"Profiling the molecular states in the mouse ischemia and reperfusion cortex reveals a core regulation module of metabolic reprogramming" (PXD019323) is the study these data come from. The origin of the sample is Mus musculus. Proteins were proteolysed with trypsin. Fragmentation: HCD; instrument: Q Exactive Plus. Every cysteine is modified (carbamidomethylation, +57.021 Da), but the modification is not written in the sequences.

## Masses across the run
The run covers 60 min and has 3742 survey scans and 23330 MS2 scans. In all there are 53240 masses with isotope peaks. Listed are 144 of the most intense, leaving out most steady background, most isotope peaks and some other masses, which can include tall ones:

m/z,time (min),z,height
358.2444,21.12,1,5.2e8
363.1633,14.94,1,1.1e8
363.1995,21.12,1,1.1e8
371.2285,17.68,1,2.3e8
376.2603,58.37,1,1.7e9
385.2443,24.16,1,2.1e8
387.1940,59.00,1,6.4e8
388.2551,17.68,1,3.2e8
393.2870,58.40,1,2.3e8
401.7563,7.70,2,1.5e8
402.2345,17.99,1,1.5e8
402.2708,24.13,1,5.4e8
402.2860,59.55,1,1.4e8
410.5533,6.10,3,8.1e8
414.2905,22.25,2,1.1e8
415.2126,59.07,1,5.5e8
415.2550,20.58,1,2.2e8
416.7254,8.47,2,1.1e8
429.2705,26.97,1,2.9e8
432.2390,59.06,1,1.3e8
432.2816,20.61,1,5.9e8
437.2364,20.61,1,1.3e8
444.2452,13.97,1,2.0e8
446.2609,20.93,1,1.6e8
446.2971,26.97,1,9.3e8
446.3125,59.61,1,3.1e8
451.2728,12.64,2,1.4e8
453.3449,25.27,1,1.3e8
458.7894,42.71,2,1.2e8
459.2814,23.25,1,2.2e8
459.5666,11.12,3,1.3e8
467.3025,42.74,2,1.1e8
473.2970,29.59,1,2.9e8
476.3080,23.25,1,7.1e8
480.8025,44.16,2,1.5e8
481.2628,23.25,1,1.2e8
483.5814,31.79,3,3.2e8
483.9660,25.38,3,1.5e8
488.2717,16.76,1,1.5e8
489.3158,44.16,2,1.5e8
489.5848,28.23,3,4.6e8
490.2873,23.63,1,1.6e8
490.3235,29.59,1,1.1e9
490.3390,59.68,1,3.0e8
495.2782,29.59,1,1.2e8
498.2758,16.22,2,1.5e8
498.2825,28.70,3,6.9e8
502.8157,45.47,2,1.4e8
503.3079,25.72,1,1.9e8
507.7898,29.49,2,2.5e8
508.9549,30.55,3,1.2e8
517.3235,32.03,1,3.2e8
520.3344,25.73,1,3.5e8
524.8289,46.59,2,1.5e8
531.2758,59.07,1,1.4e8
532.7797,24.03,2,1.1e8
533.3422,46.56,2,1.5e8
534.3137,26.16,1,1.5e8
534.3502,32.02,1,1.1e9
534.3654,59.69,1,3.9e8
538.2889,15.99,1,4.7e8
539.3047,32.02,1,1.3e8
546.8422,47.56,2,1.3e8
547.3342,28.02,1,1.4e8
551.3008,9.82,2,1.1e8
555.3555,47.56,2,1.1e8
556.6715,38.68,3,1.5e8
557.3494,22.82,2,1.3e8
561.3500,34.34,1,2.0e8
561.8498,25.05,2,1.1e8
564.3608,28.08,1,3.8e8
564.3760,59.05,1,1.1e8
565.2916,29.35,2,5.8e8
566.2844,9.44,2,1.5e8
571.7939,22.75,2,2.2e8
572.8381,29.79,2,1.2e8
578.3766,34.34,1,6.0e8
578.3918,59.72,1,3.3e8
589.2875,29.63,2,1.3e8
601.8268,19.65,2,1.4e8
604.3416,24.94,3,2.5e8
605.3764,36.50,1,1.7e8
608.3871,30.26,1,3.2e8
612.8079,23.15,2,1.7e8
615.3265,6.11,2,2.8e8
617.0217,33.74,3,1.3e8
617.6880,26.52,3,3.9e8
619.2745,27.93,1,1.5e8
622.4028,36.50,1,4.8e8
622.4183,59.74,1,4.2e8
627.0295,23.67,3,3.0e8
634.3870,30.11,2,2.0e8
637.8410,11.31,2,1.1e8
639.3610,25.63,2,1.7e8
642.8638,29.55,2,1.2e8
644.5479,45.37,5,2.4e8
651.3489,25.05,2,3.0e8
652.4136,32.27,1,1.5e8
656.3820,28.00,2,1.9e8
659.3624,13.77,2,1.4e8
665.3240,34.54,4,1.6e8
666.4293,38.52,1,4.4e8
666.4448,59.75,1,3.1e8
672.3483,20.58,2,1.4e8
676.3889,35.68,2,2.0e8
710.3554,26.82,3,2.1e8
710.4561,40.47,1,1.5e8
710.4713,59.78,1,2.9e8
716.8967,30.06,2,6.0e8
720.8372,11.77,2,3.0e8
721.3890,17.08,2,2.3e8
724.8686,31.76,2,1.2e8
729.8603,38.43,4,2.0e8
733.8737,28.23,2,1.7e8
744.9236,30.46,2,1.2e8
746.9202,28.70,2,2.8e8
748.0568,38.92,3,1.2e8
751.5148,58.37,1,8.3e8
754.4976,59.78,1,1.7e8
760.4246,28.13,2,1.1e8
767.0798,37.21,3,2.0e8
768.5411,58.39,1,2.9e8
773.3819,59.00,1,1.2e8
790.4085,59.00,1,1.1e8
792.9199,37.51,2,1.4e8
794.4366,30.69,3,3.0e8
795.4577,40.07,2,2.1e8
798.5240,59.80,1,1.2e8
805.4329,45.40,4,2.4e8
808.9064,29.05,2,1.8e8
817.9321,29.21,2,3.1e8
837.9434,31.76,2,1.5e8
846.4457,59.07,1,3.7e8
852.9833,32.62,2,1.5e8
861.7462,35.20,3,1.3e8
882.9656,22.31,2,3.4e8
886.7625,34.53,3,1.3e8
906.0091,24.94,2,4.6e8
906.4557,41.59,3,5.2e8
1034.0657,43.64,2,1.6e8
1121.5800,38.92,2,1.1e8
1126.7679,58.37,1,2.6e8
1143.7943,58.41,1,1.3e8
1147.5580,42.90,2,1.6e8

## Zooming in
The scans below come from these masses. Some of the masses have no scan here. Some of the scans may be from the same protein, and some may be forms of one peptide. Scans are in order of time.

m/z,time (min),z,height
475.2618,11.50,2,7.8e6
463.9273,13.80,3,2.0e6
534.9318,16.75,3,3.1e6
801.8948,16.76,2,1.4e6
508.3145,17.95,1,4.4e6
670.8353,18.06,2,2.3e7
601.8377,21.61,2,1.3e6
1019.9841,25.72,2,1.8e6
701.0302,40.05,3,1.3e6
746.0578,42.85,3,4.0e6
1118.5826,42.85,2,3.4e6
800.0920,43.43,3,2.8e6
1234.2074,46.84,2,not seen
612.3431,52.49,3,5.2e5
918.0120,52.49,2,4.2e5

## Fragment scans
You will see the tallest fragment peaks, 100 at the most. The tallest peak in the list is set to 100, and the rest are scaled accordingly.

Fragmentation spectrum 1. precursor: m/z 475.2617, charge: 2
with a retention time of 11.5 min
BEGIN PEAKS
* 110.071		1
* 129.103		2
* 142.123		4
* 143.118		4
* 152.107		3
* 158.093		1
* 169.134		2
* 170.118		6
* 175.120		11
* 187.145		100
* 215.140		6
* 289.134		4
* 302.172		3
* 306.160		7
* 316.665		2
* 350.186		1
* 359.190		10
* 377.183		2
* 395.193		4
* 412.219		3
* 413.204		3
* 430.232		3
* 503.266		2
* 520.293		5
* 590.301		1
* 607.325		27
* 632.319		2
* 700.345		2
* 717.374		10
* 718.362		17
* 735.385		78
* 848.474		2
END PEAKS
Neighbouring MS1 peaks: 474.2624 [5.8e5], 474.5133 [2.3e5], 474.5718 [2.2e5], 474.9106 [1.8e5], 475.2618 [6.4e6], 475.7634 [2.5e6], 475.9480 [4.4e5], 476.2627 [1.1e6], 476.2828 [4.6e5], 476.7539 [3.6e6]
Annotated peaks: {"175.120": "y1 +R", "306.160": "y2 +M", "520.293": "y3 +K[hydroxyisobutyryl]", "607.325": "y4 +S", "735.385": "y5 +Q", "848.474": "y6 +I", "215.140": "b2 +TI", "430.232": "b4 +QS", "158.093": "y1-NH3", "289.134": "y2-NH3", "503.266": "y3-NH3", "590.301": "y4-NH3", "717.374": "y5-H2O", "718.362": "y5-NH3", "359.190": "y5-H2O^2+", "412.219": "b4-H2O", "413.204": "b4-NH3", "187.145": "a2", "302.172": "int. SK[hydroxyisobutyryl]"}
Rank 1: TIQSK[hydroxyisobutyryl]MR
Est. probability: 90%
Source protein: Spectrin beta chain, non-erythrocytic 1 (Sptbn1, Q62261)

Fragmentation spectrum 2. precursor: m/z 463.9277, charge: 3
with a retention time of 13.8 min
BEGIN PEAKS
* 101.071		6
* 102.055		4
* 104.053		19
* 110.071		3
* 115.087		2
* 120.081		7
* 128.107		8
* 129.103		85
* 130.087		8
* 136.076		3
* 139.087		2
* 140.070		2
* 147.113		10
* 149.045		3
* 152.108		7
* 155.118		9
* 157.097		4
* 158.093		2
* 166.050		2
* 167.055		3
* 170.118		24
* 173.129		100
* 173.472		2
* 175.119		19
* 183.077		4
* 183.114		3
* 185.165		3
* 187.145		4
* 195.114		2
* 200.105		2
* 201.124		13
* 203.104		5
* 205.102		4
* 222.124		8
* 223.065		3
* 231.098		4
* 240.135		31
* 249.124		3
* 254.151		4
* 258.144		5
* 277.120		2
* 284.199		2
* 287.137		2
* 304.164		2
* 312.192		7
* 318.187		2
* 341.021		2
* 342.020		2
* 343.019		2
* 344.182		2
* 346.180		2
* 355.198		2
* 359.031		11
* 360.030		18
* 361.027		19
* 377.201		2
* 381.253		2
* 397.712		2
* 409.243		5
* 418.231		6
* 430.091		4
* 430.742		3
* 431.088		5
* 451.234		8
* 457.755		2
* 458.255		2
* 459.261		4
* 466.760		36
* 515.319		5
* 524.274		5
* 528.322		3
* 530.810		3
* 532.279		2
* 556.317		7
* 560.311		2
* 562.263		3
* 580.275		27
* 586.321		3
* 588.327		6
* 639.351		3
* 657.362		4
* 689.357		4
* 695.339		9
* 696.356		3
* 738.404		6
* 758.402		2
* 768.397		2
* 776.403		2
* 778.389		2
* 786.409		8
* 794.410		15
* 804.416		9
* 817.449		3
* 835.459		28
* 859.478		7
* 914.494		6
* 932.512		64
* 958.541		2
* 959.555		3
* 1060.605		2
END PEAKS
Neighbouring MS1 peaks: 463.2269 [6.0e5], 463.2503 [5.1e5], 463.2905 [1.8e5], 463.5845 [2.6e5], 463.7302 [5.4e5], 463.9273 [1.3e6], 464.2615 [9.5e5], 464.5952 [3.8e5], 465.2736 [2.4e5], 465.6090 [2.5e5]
Annotated peaks: {"147.113": "y1 +K", "377.201": "y3 +TE", "524.274": "y4 +F", "738.404": "y5 +K[hydroxyisobutyryl]", "835.459": "y6 +P", "418.231": "y6^2+", "932.512": "y7 +P", "466.760": "y7^2+", "1060.605": "y8 +K", "530.810": "y8^2+", "201.124": "b2 +TV", "129.103": "y1-H2O", "130.087": "y1-NH3", "258.144": "y2-H2O", "817.449": "y6-H2O", "914.494": "y7-H2O", "457.755": "y7-H2O^2+", "586.321": "y9-H2O^2+", "183.114": "b2-H2O", "173.129": "a2", "355.198": "int. EKP", "409.243": "int. PPK[hydroxyisobutyryl]", "459.261": "int. PK[hydroxyisobutyryl]F", "556.317": "int. PPK[hydroxyisobutyryl]F", "560.311": "int. PK[hydroxyisobutyryl]FT", "657.362": "int. PPK[hydroxyisobutyryl]FT", "689.357": "int. PK[hydroxyisobutyryl]FTE", "786.409": "int. PPK[hydroxyisobutyryl]FTE", "102.055": "Imm-E", "120.081": "Imm-F"}
Rank 1: TVEKPPK[hydroxyisobutyryl]FTEK
Est. probability: 90%
Source protein: Spectrin beta chain, non-erythrocytic 1 (Sptbn1, Q62261)

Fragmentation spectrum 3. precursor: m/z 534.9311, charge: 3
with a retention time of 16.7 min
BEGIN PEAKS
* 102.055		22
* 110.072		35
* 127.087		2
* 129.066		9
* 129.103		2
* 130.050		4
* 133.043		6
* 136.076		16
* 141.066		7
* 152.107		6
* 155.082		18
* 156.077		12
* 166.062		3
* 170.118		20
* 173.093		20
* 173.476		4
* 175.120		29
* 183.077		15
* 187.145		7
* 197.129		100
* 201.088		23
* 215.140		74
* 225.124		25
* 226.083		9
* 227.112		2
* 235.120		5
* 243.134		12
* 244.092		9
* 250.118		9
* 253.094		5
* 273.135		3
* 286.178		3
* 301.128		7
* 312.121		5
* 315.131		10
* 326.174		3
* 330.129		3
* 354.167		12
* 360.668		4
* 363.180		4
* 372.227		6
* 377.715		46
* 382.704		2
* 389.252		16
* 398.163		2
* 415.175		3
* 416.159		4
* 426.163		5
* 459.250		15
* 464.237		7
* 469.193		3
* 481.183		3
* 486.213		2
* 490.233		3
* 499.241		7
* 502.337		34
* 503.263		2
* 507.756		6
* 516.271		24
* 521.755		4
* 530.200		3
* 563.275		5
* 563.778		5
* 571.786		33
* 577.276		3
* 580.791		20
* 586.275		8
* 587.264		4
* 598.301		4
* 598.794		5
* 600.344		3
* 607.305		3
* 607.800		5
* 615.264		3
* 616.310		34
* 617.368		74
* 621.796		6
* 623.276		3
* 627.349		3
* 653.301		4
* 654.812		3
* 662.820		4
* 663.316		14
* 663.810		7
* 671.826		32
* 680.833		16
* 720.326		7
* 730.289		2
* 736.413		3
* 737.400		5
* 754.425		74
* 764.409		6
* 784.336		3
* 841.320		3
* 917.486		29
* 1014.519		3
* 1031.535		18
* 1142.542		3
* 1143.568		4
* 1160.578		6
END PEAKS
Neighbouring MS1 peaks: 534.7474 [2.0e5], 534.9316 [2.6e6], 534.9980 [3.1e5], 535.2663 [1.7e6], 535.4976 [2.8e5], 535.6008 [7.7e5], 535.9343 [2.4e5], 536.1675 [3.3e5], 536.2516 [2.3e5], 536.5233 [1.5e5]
Annotated peaks: {"175.120": "y1 +R", "389.252": "y2 +K[hydroxyisobutyryl]", "502.337": "y3 +I", "617.368": "y4 +D", "754.425": "y5 +H", "377.715": "y5^2+", "917.486": "y6 +Y", "459.250": "y6^2+", "1031.535": "y7 +N", "516.271": "y7^2+", "1160.578": "y8 +E", "580.791": "y8^2+", "616.310": "y9^2+ +A", "680.833": "y10^2+ +E", "243.134": "b2 +EL", "372.227": "y2-NH3", "600.344": "y4-NH3", "736.413": "y5-H2O", "737.400": "y5-NH3", "1014.519": "y7-NH3", "507.756": "y7-NH3^2+", "571.786": "y8-H2O^2+", "607.305": "y9-H2O^2+", "607.800": "y9-NH3^2+", "671.826": "y10-H2O^2+", "225.124": "b2-H2O", "354.167": "b3-H2O", "102.055": "a1", "215.140": "a2", "173.093": "int. EA-CO", "183.077": "int. EA-H2O", "201.088": "int. EA", "226.083": "int. EN-H2O", "244.092": "int. EN", "253.094": "int. HD", "273.135": "int. YH-CO", "301.128": "int. YH", "312.121": "int. EAE-H2O", "315.131": "int. AEN", "330.129": "int. EAE", "415.175": "int. NYH", "416.159": "int. YHD", "530.200": "int. NYHD", "110.072": "Imm-H", "136.076": "Imm-Y"}
Rank 1: ELEAENYHDIK[hydroxyisobutyryl]R
Est. probability: 90%
Source protein: Spectrin beta chain, non-erythrocytic 1 (Sptbn1, Q62261)

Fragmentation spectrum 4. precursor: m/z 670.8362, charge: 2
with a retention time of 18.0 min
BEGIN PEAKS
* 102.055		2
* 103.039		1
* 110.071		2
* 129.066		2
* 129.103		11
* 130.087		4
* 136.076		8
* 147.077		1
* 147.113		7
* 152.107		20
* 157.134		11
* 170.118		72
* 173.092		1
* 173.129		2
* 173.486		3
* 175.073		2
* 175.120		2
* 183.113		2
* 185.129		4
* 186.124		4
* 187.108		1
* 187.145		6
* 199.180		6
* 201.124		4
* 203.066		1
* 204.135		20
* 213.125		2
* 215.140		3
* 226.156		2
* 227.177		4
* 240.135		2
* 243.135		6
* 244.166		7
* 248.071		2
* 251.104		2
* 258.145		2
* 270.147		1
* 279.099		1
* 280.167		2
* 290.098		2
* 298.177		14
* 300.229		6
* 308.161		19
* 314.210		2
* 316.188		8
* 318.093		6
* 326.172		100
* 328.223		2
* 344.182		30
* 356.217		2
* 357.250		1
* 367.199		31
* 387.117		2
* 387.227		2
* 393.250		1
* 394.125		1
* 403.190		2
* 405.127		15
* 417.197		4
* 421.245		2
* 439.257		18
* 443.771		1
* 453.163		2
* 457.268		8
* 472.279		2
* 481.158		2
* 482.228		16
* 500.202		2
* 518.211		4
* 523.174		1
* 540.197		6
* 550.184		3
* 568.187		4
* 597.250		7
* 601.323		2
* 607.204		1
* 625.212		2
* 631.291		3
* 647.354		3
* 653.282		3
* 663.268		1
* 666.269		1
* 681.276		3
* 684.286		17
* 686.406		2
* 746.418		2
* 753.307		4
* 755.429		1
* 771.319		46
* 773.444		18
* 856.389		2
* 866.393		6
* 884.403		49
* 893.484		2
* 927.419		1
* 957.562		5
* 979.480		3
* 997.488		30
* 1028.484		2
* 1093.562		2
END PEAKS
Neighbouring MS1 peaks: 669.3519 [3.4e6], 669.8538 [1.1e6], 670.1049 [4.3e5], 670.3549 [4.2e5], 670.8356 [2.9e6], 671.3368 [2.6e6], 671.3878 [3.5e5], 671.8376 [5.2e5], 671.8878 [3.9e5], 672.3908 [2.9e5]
Annotated peaks: {"147.113": "y1 +K", "204.135": "y2 +G", "367.199": "y3 +Y", "482.228": "y4 +D", "597.250": "y5 +D", "684.286": "y6 +S", "771.319": "y7 +S", "884.403": "y8 +L", "997.488": "y9 +I", "344.182": "b2 +EK[hydroxyisobutyryl]", "457.268": "b3 +I", "129.103": "y1-H2O", "130.087": "y1-NH3", "186.124": "y2-H2O", "187.108": "y2-NH3", "666.269": "y6-H2O", "753.307": "y7-H2O", "866.393": "y8-H2O", "979.480": "y9-H2O", "326.172": "b2-H2O", "439.257": "b3-H2O", "102.055": "a1", "316.188": "a2", "147.077": "int. SS-CO", "173.129": "int. LS-CO", "175.073": "int. SS", "183.113": "int. LS-H2O", "199.180": "int. IL-CO", "201.124": "int. LS", "203.066": "int. SD", "227.177": "int. IL", "251.104": "int. DY-CO", "279.099": "int. DY", "290.098": "int. SSD", "300.229": "int. K[hydroxyisobutyryl]I-CO", "314.210": "int. ILS", "318.093": "int. SDD", "328.223": "int. K[hydroxyisobutyryl]I", "394.125": "int. DDY", "405.127": "int. SSDD", "481.158": "int. SDDY", "136.076": "Imm-Y"}
Rank 1: EK[hydroxyisobutyryl]ILSSDDYGK
Est. probability: 90%
Source protein: Spectrin beta chain, non-erythrocytic 1 (Sptbn1, Q62261)

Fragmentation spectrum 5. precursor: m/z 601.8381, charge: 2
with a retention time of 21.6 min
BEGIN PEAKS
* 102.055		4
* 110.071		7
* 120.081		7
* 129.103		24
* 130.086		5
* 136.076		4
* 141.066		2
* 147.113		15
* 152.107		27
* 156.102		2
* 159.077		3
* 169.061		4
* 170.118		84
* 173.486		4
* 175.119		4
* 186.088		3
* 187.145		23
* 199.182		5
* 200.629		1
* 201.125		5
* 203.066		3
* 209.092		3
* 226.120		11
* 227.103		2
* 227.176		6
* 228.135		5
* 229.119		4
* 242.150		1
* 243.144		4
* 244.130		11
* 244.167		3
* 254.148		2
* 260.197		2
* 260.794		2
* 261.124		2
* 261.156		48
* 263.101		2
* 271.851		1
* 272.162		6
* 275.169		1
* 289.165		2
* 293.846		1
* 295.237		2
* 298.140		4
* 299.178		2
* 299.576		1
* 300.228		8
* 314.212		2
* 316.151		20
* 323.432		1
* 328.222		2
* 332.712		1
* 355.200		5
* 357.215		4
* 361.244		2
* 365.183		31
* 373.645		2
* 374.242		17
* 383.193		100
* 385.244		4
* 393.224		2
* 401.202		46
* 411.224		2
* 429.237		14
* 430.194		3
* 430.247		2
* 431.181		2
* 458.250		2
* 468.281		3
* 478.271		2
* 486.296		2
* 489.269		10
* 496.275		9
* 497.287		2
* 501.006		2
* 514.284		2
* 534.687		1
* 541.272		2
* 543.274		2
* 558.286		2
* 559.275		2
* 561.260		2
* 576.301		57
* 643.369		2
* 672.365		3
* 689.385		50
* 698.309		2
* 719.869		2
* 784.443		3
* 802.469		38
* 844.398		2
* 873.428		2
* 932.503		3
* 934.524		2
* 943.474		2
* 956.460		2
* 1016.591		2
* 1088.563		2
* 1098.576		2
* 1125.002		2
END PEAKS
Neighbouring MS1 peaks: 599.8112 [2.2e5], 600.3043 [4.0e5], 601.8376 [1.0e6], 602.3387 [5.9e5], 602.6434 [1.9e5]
Annotated peaks: {"147.113": "y1 +K", "261.156": "y2 +N", "374.242": "y3 +I", "489.269": "y4 +D", "576.301": "y5 +S", "689.385": "y6 +I", "802.469": "y7 +L", "1016.591": "y8 +K[hydroxyisobutyryl]", "401.202": "b3 +EGK[hydroxyisobutyryl]", "514.284": "b4 +L", "129.103": "y1-H2O", "130.086": "y1-NH3", "243.144": "y2-H2O", "244.130": "y2-NH3", "357.215": "y3-NH3", "558.286": "y5-H2O", "559.275": "y5-NH3", "672.365": "y6-NH3", "393.224": "y7-NH3^2+", "169.061": "b2-H2O", "383.193": "b3-H2O", "496.275": "b4-H2O", "102.055": "a1", "159.077": "a2", "486.296": "a4", "199.182": "int. LI-CO", "201.125": "int. IS", "203.066": "int. SD", "227.176": "int. LI", "228.135": "int. IN", "229.119": "int. DI", "244.167": "int. GK[hydroxyisobutyryl]-CO", "272.162": "int. GK[hydroxyisobutyryl]", "298.140": "int. ISD-H2O", "300.228": "int. K[hydroxyisobutyryl]L-CO", "316.151": "int. ISD", "328.222": "int. K[hydroxyisobutyryl]L", "385.244": "int. GK[hydroxyisobutyryl]L", "429.237": "int. LISD", "430.194": "int. SDIN"}
Rank 1: EGK[hydroxyisobutyryl]LISDINK
Est. probability: 90%
Source protein: Spectrin beta chain, non-erythrocytic 1 (Sptbn1, Q62261)

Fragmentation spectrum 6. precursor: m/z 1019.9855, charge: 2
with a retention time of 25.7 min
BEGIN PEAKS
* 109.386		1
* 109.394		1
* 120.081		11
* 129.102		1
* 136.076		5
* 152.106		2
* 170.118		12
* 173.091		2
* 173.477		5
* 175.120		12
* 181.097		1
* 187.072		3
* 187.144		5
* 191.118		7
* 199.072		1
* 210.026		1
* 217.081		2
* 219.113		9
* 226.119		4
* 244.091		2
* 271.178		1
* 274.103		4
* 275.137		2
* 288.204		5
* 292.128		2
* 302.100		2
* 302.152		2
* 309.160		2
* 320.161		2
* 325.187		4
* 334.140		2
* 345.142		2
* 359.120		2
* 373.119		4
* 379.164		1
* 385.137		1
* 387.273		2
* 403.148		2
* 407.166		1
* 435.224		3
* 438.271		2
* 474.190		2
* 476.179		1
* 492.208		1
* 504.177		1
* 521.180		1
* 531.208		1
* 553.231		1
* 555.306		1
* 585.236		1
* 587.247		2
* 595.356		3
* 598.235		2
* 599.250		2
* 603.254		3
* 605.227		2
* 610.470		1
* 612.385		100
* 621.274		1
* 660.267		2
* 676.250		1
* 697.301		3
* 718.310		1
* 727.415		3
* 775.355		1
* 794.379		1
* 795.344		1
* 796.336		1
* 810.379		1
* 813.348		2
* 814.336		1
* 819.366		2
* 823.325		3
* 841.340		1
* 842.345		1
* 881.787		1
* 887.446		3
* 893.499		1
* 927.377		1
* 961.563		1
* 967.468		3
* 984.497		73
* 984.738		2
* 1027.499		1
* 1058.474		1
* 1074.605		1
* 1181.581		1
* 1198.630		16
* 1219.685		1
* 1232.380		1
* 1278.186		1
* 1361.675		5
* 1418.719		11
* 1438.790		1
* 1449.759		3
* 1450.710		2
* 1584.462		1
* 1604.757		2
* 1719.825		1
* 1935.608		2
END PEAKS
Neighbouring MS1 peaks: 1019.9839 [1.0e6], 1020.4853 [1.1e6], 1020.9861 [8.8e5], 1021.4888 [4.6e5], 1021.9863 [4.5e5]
Annotated peaks: {"175.120": "y1 +R", "288.204": "y2 +I", "387.273": "y3 +V", "612.385": "y5 +PQ", "727.415": "y6 +D", "887.446": "y7 +C", "984.497": "y8 +P", "1198.630": "y9 +K[hydroxyisobutyryl]", "1418.719": "y11 +GY", "1719.825": "y14 +DGE", "219.113": "b2 +FA", "320.161": "b3 +T", "492.208": "b5 +DG", "841.340": "b8 +EGY", "271.178": "y2-NH3", "595.356": "y5-NH3", "967.468": "y8-NH3", "794.379": "y13-NH3^2+", "302.152": "b3-H2O", "660.267": "b7-H2O", "823.325": "b8-H2O", "191.118": "a2", "813.348": "a8", "173.091": "int. AT", "187.072": "int. GE", "199.072": "int. TD-H2O", "217.081": "int. TD", "226.119": "int. PQ", "244.091": "int. GEG", "274.103": "int. TDG", "302.100": "int. DGE", "325.187": "int. PQV", "345.142": "int. ATDG", "359.120": "int. DGEG", "373.119": "int. PCD", "403.148": "int. TDGE", "435.224": "int. GYK[hydroxyisobutyryl]", "438.271": "int. PQVI", "587.247": "int. K[hydroxyisobutyryl]PCD", "598.235": "int. PCDPQ", "697.301": "int. PCDPQV", "120.081": "Imm-F", "136.076": "Imm-Y", "842.345": "b8 isotope"}
Rank 1: FATDGEGYK[hydroxyisobutyryl]PCDPQVIR
Est. probability: 90%
Source protein: Spectrin beta chain, non-erythrocytic 1 (Sptbn1, Q62261)

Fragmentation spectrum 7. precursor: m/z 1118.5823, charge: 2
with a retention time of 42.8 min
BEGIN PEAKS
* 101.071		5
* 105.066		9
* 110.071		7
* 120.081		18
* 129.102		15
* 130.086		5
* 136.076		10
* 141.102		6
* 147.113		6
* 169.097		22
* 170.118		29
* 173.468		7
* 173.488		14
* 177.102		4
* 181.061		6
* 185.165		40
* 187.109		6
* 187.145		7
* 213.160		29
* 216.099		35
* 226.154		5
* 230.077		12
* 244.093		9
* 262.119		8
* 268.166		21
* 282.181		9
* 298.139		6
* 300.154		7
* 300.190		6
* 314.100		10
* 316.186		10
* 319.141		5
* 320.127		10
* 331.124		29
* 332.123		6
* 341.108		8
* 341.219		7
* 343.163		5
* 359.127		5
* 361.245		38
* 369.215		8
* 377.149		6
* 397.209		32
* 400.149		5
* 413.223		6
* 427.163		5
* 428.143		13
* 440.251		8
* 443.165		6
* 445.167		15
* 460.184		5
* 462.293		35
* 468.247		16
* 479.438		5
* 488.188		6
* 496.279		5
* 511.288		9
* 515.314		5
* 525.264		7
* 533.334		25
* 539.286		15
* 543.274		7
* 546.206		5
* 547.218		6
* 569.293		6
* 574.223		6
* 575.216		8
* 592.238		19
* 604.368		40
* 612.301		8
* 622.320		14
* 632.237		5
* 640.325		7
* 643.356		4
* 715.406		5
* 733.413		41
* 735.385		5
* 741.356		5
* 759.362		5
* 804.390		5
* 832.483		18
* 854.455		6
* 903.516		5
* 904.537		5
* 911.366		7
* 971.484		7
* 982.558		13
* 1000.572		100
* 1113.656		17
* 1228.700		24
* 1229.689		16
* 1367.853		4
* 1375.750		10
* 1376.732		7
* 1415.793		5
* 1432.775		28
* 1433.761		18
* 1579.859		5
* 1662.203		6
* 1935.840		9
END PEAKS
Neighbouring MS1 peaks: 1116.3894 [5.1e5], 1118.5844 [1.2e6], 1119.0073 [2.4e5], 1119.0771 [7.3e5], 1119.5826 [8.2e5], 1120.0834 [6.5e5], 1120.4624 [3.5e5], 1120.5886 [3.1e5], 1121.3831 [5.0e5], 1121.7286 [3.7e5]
Annotated peaks: {"147.113": "y1 +K", "361.245": "y2 +K[hydroxyisobutyryl]", "462.293": "y3 +T", "533.334": "y4 +A", "604.368": "y5 +A", "733.413": "y6 +E", "832.483": "y7 +V", "903.516": "y8 +A", "1000.572": "y9 +P", "1113.656": "y10 +L", "1228.700": "y11 +D", "1375.750": "y12 +F", "1432.775": "y13 +G", "1579.859": "y14 +F", "213.160": "b2 +LV", "300.190": "b3 +S", "543.274": "b5 +QD", "804.390": "b7 +NF", "129.102": "y1-H2O", "130.086": "y1-NH3", "515.314": "y4-H2O", "715.406": "y6-H2O", "982.558": "y9-H2O", "282.181": "b3-H2O", "525.264": "b5-H2O", "185.165": "a2", "141.102": "int. PA-CO", "169.097": "int. PA", "187.109": "int. VS", "216.099": "int. SQ", "230.077": "int. DN", "244.093": "int. QD", "262.119": "int. NF", "268.166": "int. PAV", "300.154": "int. AVE", "316.186": "int. TK[hydroxyisobutyryl]", "319.141": "int. NFG", "320.127": "int. GFD", "331.124": "int. SQD", "377.149": "int. DNF", "397.209": "int. DLPA", "445.167": "int. SQDN", "468.247": "int. PAVEA", "539.286": "int. PAVEAA", "101.071": "Imm-Q", "120.081": "Imm-F"}
Rank 1: LVSQDNFGFDLPAVEAATK[hydroxyisobutyryl]K
Est. probability: 90%
Source protein: Spectrin beta chain, non-erythrocytic 1 (Sptbn1, Q62261)

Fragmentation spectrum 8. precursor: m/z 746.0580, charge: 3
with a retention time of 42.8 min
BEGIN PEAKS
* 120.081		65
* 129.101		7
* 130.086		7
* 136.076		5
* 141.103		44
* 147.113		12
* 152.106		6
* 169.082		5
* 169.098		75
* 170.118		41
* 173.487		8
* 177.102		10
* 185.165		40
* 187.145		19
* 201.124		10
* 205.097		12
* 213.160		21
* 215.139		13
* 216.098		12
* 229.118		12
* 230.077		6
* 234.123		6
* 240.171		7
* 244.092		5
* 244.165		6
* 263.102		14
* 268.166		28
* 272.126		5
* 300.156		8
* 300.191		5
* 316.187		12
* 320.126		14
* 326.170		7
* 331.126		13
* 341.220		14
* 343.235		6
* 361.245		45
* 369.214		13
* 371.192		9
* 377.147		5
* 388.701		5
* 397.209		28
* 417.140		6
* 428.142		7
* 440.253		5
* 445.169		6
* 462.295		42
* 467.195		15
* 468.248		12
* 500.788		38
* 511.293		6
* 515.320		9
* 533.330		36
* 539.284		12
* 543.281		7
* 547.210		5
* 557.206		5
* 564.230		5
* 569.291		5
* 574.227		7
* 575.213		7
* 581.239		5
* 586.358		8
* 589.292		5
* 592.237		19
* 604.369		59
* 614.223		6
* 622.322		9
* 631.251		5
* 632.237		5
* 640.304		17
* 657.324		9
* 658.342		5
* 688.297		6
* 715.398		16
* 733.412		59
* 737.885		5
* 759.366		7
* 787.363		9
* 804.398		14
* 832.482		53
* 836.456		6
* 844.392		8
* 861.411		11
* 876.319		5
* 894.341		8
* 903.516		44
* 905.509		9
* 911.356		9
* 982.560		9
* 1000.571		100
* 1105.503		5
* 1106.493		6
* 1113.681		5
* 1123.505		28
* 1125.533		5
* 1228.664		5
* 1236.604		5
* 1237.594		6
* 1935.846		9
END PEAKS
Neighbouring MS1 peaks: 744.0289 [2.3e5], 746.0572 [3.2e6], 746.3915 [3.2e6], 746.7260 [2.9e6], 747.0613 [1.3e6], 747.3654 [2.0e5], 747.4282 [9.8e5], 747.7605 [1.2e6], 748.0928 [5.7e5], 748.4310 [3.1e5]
Same neutral mass as scan 7, at another charge and at about the same time. Shared peaks include that scan's y2, y3, y4, y5, y6, y7, y8 and y9.
Annotated peaks: {"147.113": "y1 +K", "361.245": "y2 +K[hydroxyisobutyryl]", "462.295": "y3 +T", "533.330": "y4 +A", "604.369": "y5 +A", "733.412": "y6 +E", "832.482": "y7 +V", "903.516": "y8 +A", "1000.571": "y9 +P", "500.788": "y9^2+", "1228.664": "y11 +DL", "213.160": "b2 +LV", "300.191": "b3 +S", "543.281": "b5 +QD", "657.324": "b6 +N", "804.398": "b7 +F", "861.411": "b8 +G", "1123.505": "b10 +FD", "1236.604": "b11 +L", "129.101": "y1-H2O", "130.086": "y1-NH3", "343.235": "y2-H2O", "515.320": "y4-H2O", "586.358": "y5-H2O", "715.398": "y6-H2O", "982.560": "y9-H2O", "640.304": "b6-NH3", "787.363": "b7-NH3", "844.392": "b8-NH3", "1105.503": "b10-H2O", "1106.493": "b10-NH3", "185.165": "a2", "141.103": "int. PA-CO", "169.098": "int. PA", "177.102": "int. FG-CO", "201.124": "int. DL-CO", "205.097": "int. FG", "216.098": "int. SQ", "229.118": "int. DL", "230.077": "int. DN", "244.092": "int. QD", "263.102": "int. FD", "268.166": "int. PAV", "272.126": "int. EAA", "300.156": "int. AVE", "316.187": "int. TK[hydroxyisobutyryl]", "320.126": "int. GFD", "326.170": "int. DLP", "331.126": "int. SQD", "371.192": "int. AVEA", "377.147": "int. DNF", "397.209": "int. DLPA", "445.169": "int. SQDN", "467.195": "int. FGFD", "468.248": "int. PAVEA", "539.284": "int. PAVEAA", "120.081": "Imm-F"}
Rank 1: LVSQDNFGFDLPAVEAATK[hydroxyisobutyryl]K
Est. probability: 90%
Source protein: Spectrin beta chain, non-erythrocytic 1 (Sptbn1, Q62261)

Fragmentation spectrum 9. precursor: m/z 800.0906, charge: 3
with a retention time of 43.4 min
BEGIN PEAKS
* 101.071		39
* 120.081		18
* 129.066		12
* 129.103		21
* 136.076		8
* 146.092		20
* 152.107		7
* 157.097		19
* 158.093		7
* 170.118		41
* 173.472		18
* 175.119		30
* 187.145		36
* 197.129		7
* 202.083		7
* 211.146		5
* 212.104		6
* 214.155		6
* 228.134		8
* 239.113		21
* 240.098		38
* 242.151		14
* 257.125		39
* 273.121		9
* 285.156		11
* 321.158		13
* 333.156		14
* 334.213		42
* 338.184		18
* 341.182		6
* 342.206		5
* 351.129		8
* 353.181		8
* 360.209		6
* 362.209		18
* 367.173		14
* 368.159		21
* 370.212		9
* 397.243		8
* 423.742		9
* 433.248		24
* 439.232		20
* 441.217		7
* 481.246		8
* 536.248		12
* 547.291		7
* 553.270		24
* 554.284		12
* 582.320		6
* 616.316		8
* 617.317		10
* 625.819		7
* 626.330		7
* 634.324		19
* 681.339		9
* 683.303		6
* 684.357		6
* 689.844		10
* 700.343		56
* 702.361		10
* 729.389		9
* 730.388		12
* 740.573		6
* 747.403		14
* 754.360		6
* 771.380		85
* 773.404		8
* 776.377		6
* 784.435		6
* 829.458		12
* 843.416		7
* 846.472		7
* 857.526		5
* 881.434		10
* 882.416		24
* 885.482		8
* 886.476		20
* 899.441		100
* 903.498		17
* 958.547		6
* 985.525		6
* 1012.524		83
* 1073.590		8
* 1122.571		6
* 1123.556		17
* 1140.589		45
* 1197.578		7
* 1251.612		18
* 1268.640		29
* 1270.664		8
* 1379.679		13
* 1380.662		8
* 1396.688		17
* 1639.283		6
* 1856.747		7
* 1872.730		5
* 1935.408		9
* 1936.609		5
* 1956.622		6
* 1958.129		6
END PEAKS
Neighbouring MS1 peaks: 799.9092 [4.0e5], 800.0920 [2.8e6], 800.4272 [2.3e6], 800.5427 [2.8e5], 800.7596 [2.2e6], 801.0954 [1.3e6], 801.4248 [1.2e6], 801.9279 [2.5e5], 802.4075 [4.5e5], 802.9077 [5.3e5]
Annotated peaks: {"175.119": "y1 +R", "338.184": "y2 +Y", "439.232": "y3 +T", "553.270": "y4 +N", "700.343": "y5 +F", "771.380": "y6 +A", "899.441": "y7 +Q", "1012.524": "y8 +L", "1140.589": "y9 +Q", "1268.640": "y10 +Q", "1396.688": "y11 +Q", "362.209": "b2 +K[hydroxyisobutyryl]F", "433.248": "b3 +A", "547.291": "b4 +N", "634.324": "b5 +S", "747.403": "b6 +L", "846.472": "b7 +V", "423.742": "b7^2+", "903.498": "b8 +G", "158.093": "y1-NH3", "321.158": "y2-NH3", "536.248": "y4-NH3", "754.360": "y6-NH3", "881.434": "y7-H2O", "882.416": "y7-NH3", "441.217": "y7-H2O^2+", "1122.571": "y9-H2O", "1123.556": "y9-NH3", "1251.612": "y10-NH3", "625.819": "y10-H2O^2+", "1379.679": "y11-NH3", "689.844": "y11-H2O^2+", "616.316": "b5-H2O", "729.389": "b6-H2O", "730.388": "b6-NH3", "829.458": "b7-NH3", "885.482": "b8-H2O", "886.476": "b8-NH3", "985.525": "b9-NH3", "187.145": "a1", "334.213": "a2", "129.103": "int. VG-CO", "157.097": "int. VG", "202.083": "int. NS", "214.155": "int. QL-CO", "228.134": "int. VQ", "242.151": "int. QL", "257.125": "int. QQ", "273.121": "int. ANS", "285.156": "int. GVQ", "333.156": "int. FAN", "370.212": "int. QQL", "101.071": "Imm-Q", "120.081": "Imm-F", "136.076": "Imm-Y"}
Rank 1: K[hydroxyisobutyryl]FANSLVGVQQQLQAFNTYR
Est. probability: 90%
Source protein: Spectrin beta chain, non-erythrocytic 1 (Sptbn1, Q62261)

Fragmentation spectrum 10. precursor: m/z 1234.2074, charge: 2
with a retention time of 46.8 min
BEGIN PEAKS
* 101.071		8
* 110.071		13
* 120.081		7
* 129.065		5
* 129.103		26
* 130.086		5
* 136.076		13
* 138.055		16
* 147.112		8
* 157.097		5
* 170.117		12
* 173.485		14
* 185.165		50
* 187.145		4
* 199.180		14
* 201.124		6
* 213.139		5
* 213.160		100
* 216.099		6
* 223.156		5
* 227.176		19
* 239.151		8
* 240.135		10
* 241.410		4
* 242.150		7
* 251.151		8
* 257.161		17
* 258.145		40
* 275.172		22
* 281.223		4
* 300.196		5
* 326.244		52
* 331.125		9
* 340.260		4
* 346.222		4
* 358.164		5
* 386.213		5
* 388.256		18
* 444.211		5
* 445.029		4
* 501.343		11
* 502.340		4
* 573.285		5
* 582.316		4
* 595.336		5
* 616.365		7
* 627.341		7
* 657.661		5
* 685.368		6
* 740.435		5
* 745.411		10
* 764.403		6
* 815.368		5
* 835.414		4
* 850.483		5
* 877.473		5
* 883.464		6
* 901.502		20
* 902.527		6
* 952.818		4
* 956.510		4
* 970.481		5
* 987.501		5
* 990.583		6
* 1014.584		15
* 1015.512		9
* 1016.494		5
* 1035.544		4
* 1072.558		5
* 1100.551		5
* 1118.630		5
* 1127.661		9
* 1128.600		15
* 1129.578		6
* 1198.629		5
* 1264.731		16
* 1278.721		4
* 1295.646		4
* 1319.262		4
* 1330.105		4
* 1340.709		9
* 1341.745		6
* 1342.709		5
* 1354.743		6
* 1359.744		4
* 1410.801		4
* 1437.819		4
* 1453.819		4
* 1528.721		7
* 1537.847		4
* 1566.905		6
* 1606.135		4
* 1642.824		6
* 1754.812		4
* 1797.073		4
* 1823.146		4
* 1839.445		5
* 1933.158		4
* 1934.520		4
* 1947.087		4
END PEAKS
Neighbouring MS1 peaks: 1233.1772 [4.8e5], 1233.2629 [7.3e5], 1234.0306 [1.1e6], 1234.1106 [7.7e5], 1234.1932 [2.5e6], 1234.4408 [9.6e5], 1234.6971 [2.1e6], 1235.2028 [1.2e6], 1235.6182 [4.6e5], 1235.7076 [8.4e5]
Annotated peaks: {"147.112": "y1 +K", "275.172": "y2 +Q", "388.256": "y3 +L", "501.343": "y4 +L", "616.365": "y5 +D", "745.411": "y6 +E", "901.502": "y8 +GV", "1014.584": "y9 +L", "1127.661": "y10 +L", "1264.731": "y11 +H", "213.160": "b2 +VL", "326.244": "b3 +L", "1340.709": "b11", "1453.819": "b12 +L", "1566.905": "b13 +L", "129.103": "y1-H2O", "130.086": "y1-NH3", "257.161": "y2-H2O", "258.145": "y2-NH3", "185.165": "a2", "157.097": "int. GV", "199.180": "int. LL-CO", "201.124": "int. LS", "216.099": "int. SQ", "223.156": "int. HL-CO", "227.176": "int. LL", "242.150": "int. LQ", "251.151": "int. HL", "331.125": "int. SQD", "340.260": "int. LLL", "358.164": "int. EDL", "444.211": "int. LSQD", "101.071": "Imm-Q", "110.071": "Imm-H", "136.076": "Imm-Y"}
Rank 1: VLLLSQDYGK[hydroxyisobutyryl]HLLGVEDLLQK
Est. probability: 85%
Source protein: Spectrin beta chain, non-erythrocytic 1 (Sptbn1, Q62261)

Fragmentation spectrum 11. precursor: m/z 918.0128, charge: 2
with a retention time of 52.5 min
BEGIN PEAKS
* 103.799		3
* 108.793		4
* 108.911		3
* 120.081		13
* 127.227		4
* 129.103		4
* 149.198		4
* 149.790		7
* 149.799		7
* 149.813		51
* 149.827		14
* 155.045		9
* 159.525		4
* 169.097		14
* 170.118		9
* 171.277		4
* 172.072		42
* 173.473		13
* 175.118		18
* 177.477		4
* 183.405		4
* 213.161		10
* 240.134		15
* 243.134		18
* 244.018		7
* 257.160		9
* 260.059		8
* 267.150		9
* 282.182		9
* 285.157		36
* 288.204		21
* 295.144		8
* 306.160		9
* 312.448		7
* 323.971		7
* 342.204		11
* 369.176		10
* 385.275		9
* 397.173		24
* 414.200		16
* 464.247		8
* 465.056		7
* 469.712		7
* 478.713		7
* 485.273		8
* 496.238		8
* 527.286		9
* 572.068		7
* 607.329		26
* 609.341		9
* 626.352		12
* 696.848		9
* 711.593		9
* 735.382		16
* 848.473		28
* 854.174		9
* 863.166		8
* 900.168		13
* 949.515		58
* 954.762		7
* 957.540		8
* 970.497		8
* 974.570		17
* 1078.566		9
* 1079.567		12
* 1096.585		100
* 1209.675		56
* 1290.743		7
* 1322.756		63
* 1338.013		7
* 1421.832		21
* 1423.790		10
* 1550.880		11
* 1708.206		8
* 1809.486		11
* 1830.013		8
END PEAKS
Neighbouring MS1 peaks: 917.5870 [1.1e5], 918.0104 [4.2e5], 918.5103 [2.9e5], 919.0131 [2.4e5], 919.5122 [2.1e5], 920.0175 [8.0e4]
Relative to scan 1, this peptide measures about 885.50 Da heavier. Shared peaks include scan 1's y1, y2, y4, y5 and y6.
Annotated peaks: {"175.118": "y1 +R", "306.160": "y2 +M", "607.329": "y4 +SK[hydroxyisobutyryl]", "735.382": "y5 +Q", "848.473": "y6 +I", "949.515": "y7 +T", "1096.585": "y8 +F", "1209.675": "y9 +L", "1322.756": "y10 +L", "1421.832": "y11 +V", "1550.880": "y12 +E", "172.072": "b2 +GN", "285.157": "b3 +L", "414.200": "b4 +E", "626.352": "b6 +VL", "1078.566": "y8-H2O", "1079.567": "y8-NH3", "155.045": "b2-NH3", "267.150": "b3-H2O", "397.173": "b4-NH3", "496.238": "b5-NH3", "257.160": "a3", "213.161": "int. VL", "243.134": "int. LE", "342.204": "int. LEV", "120.081": "Imm-F"}
Rank 1: GNLEVLLFTIQSK[hydroxyisobutyryl]MR
Est. probability: 90%
Source protein: Spectrin beta chain, non-erythrocytic 1 (Sptbn1, Q62261)

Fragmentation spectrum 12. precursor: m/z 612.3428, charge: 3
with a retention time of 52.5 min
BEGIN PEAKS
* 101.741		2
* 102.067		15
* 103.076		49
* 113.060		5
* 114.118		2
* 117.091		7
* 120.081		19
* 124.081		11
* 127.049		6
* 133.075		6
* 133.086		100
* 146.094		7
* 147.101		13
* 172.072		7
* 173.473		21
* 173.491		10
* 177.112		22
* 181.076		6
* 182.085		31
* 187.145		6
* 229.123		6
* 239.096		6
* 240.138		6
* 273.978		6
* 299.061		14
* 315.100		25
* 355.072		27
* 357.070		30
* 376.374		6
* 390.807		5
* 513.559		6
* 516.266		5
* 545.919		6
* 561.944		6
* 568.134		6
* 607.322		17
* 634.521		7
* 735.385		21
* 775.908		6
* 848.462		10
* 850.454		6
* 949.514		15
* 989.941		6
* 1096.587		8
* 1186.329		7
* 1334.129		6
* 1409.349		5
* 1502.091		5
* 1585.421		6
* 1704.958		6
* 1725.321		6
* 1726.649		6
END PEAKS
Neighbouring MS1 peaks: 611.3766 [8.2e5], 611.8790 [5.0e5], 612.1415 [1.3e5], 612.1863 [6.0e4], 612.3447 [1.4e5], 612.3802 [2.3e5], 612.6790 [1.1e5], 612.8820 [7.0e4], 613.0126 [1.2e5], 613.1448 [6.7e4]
Annotated peaks: {"607.322": "y4", "735.385": "y5 +Q", "848.462": "y6 +I", "949.514": "y7 +T", "1096.587": "y8 +F", "172.072": "b2 +GN", "120.081": "Imm-F"}
Rank 1: GNLEVLLFTIQSK[hydroxyisobutyryl]MR
Est. probability: 40%
Source protein: Spectrin beta chain, non-erythrocytic 1 (Sptbn1, Q62261), if the peptide is right

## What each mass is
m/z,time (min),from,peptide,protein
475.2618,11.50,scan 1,TIQSK[hydroxyisobutyryl]MR,Sptbn1
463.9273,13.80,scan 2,TVEKPPK[hydroxyisobutyryl]FTEK,Sptbn1
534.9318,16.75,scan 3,ELEAENYHDIK[hydroxyisobutyryl]R,Sptbn1
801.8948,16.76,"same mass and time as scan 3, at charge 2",ELEAENYHDIK[hydroxyisobutyryl]R,Sptbn1
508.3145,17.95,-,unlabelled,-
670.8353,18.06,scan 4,EK[hydroxyisobutyryl]ILSSDDYGK,Sptbn1
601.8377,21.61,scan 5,EGK[hydroxyisobutyryl]LISDINK,Sptbn1
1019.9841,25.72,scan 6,FATDGEGYK[hydroxyisobutyryl]PCDPQVIR,Sptbn1
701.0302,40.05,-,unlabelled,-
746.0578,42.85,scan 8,LVSQDNFGFDLPAVEAATK[hydroxyisobutyryl]K,Sptbn1
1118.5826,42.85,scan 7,LVSQDNFGFDLPAVEAATK[hydroxyisobutyryl]K,Sptbn1
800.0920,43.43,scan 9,K[hydroxyisobutyryl]FANSLVGVQQQLQAFNTYR,Sptbn1
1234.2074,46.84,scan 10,VLLLSQDYGK[hydroxyisobutyryl]HLLGVEDLLQK,Sptbn1
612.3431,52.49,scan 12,GNLEVLLFTIQSK[hydroxyisobutyryl]MR (only a guess),"Sptbn1, if the peptide is right"
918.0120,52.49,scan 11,GNLEVLLFTIQSK[hydroxyisobutyryl]MR,Sptbn1

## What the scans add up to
- Scans 1, 2, 3, 4, 5, 6, 7, 8, 9, 10 and 11: 10 peptides of Spectrin beta chain, non-erythrocytic 1 (Sptbn1, Q62261). These scans cover residues 329-374, 385-394, 444-463, 487-498, 549-569, 594-610 and 658-668 of its 2363 residues. Scan 12 may belong here too.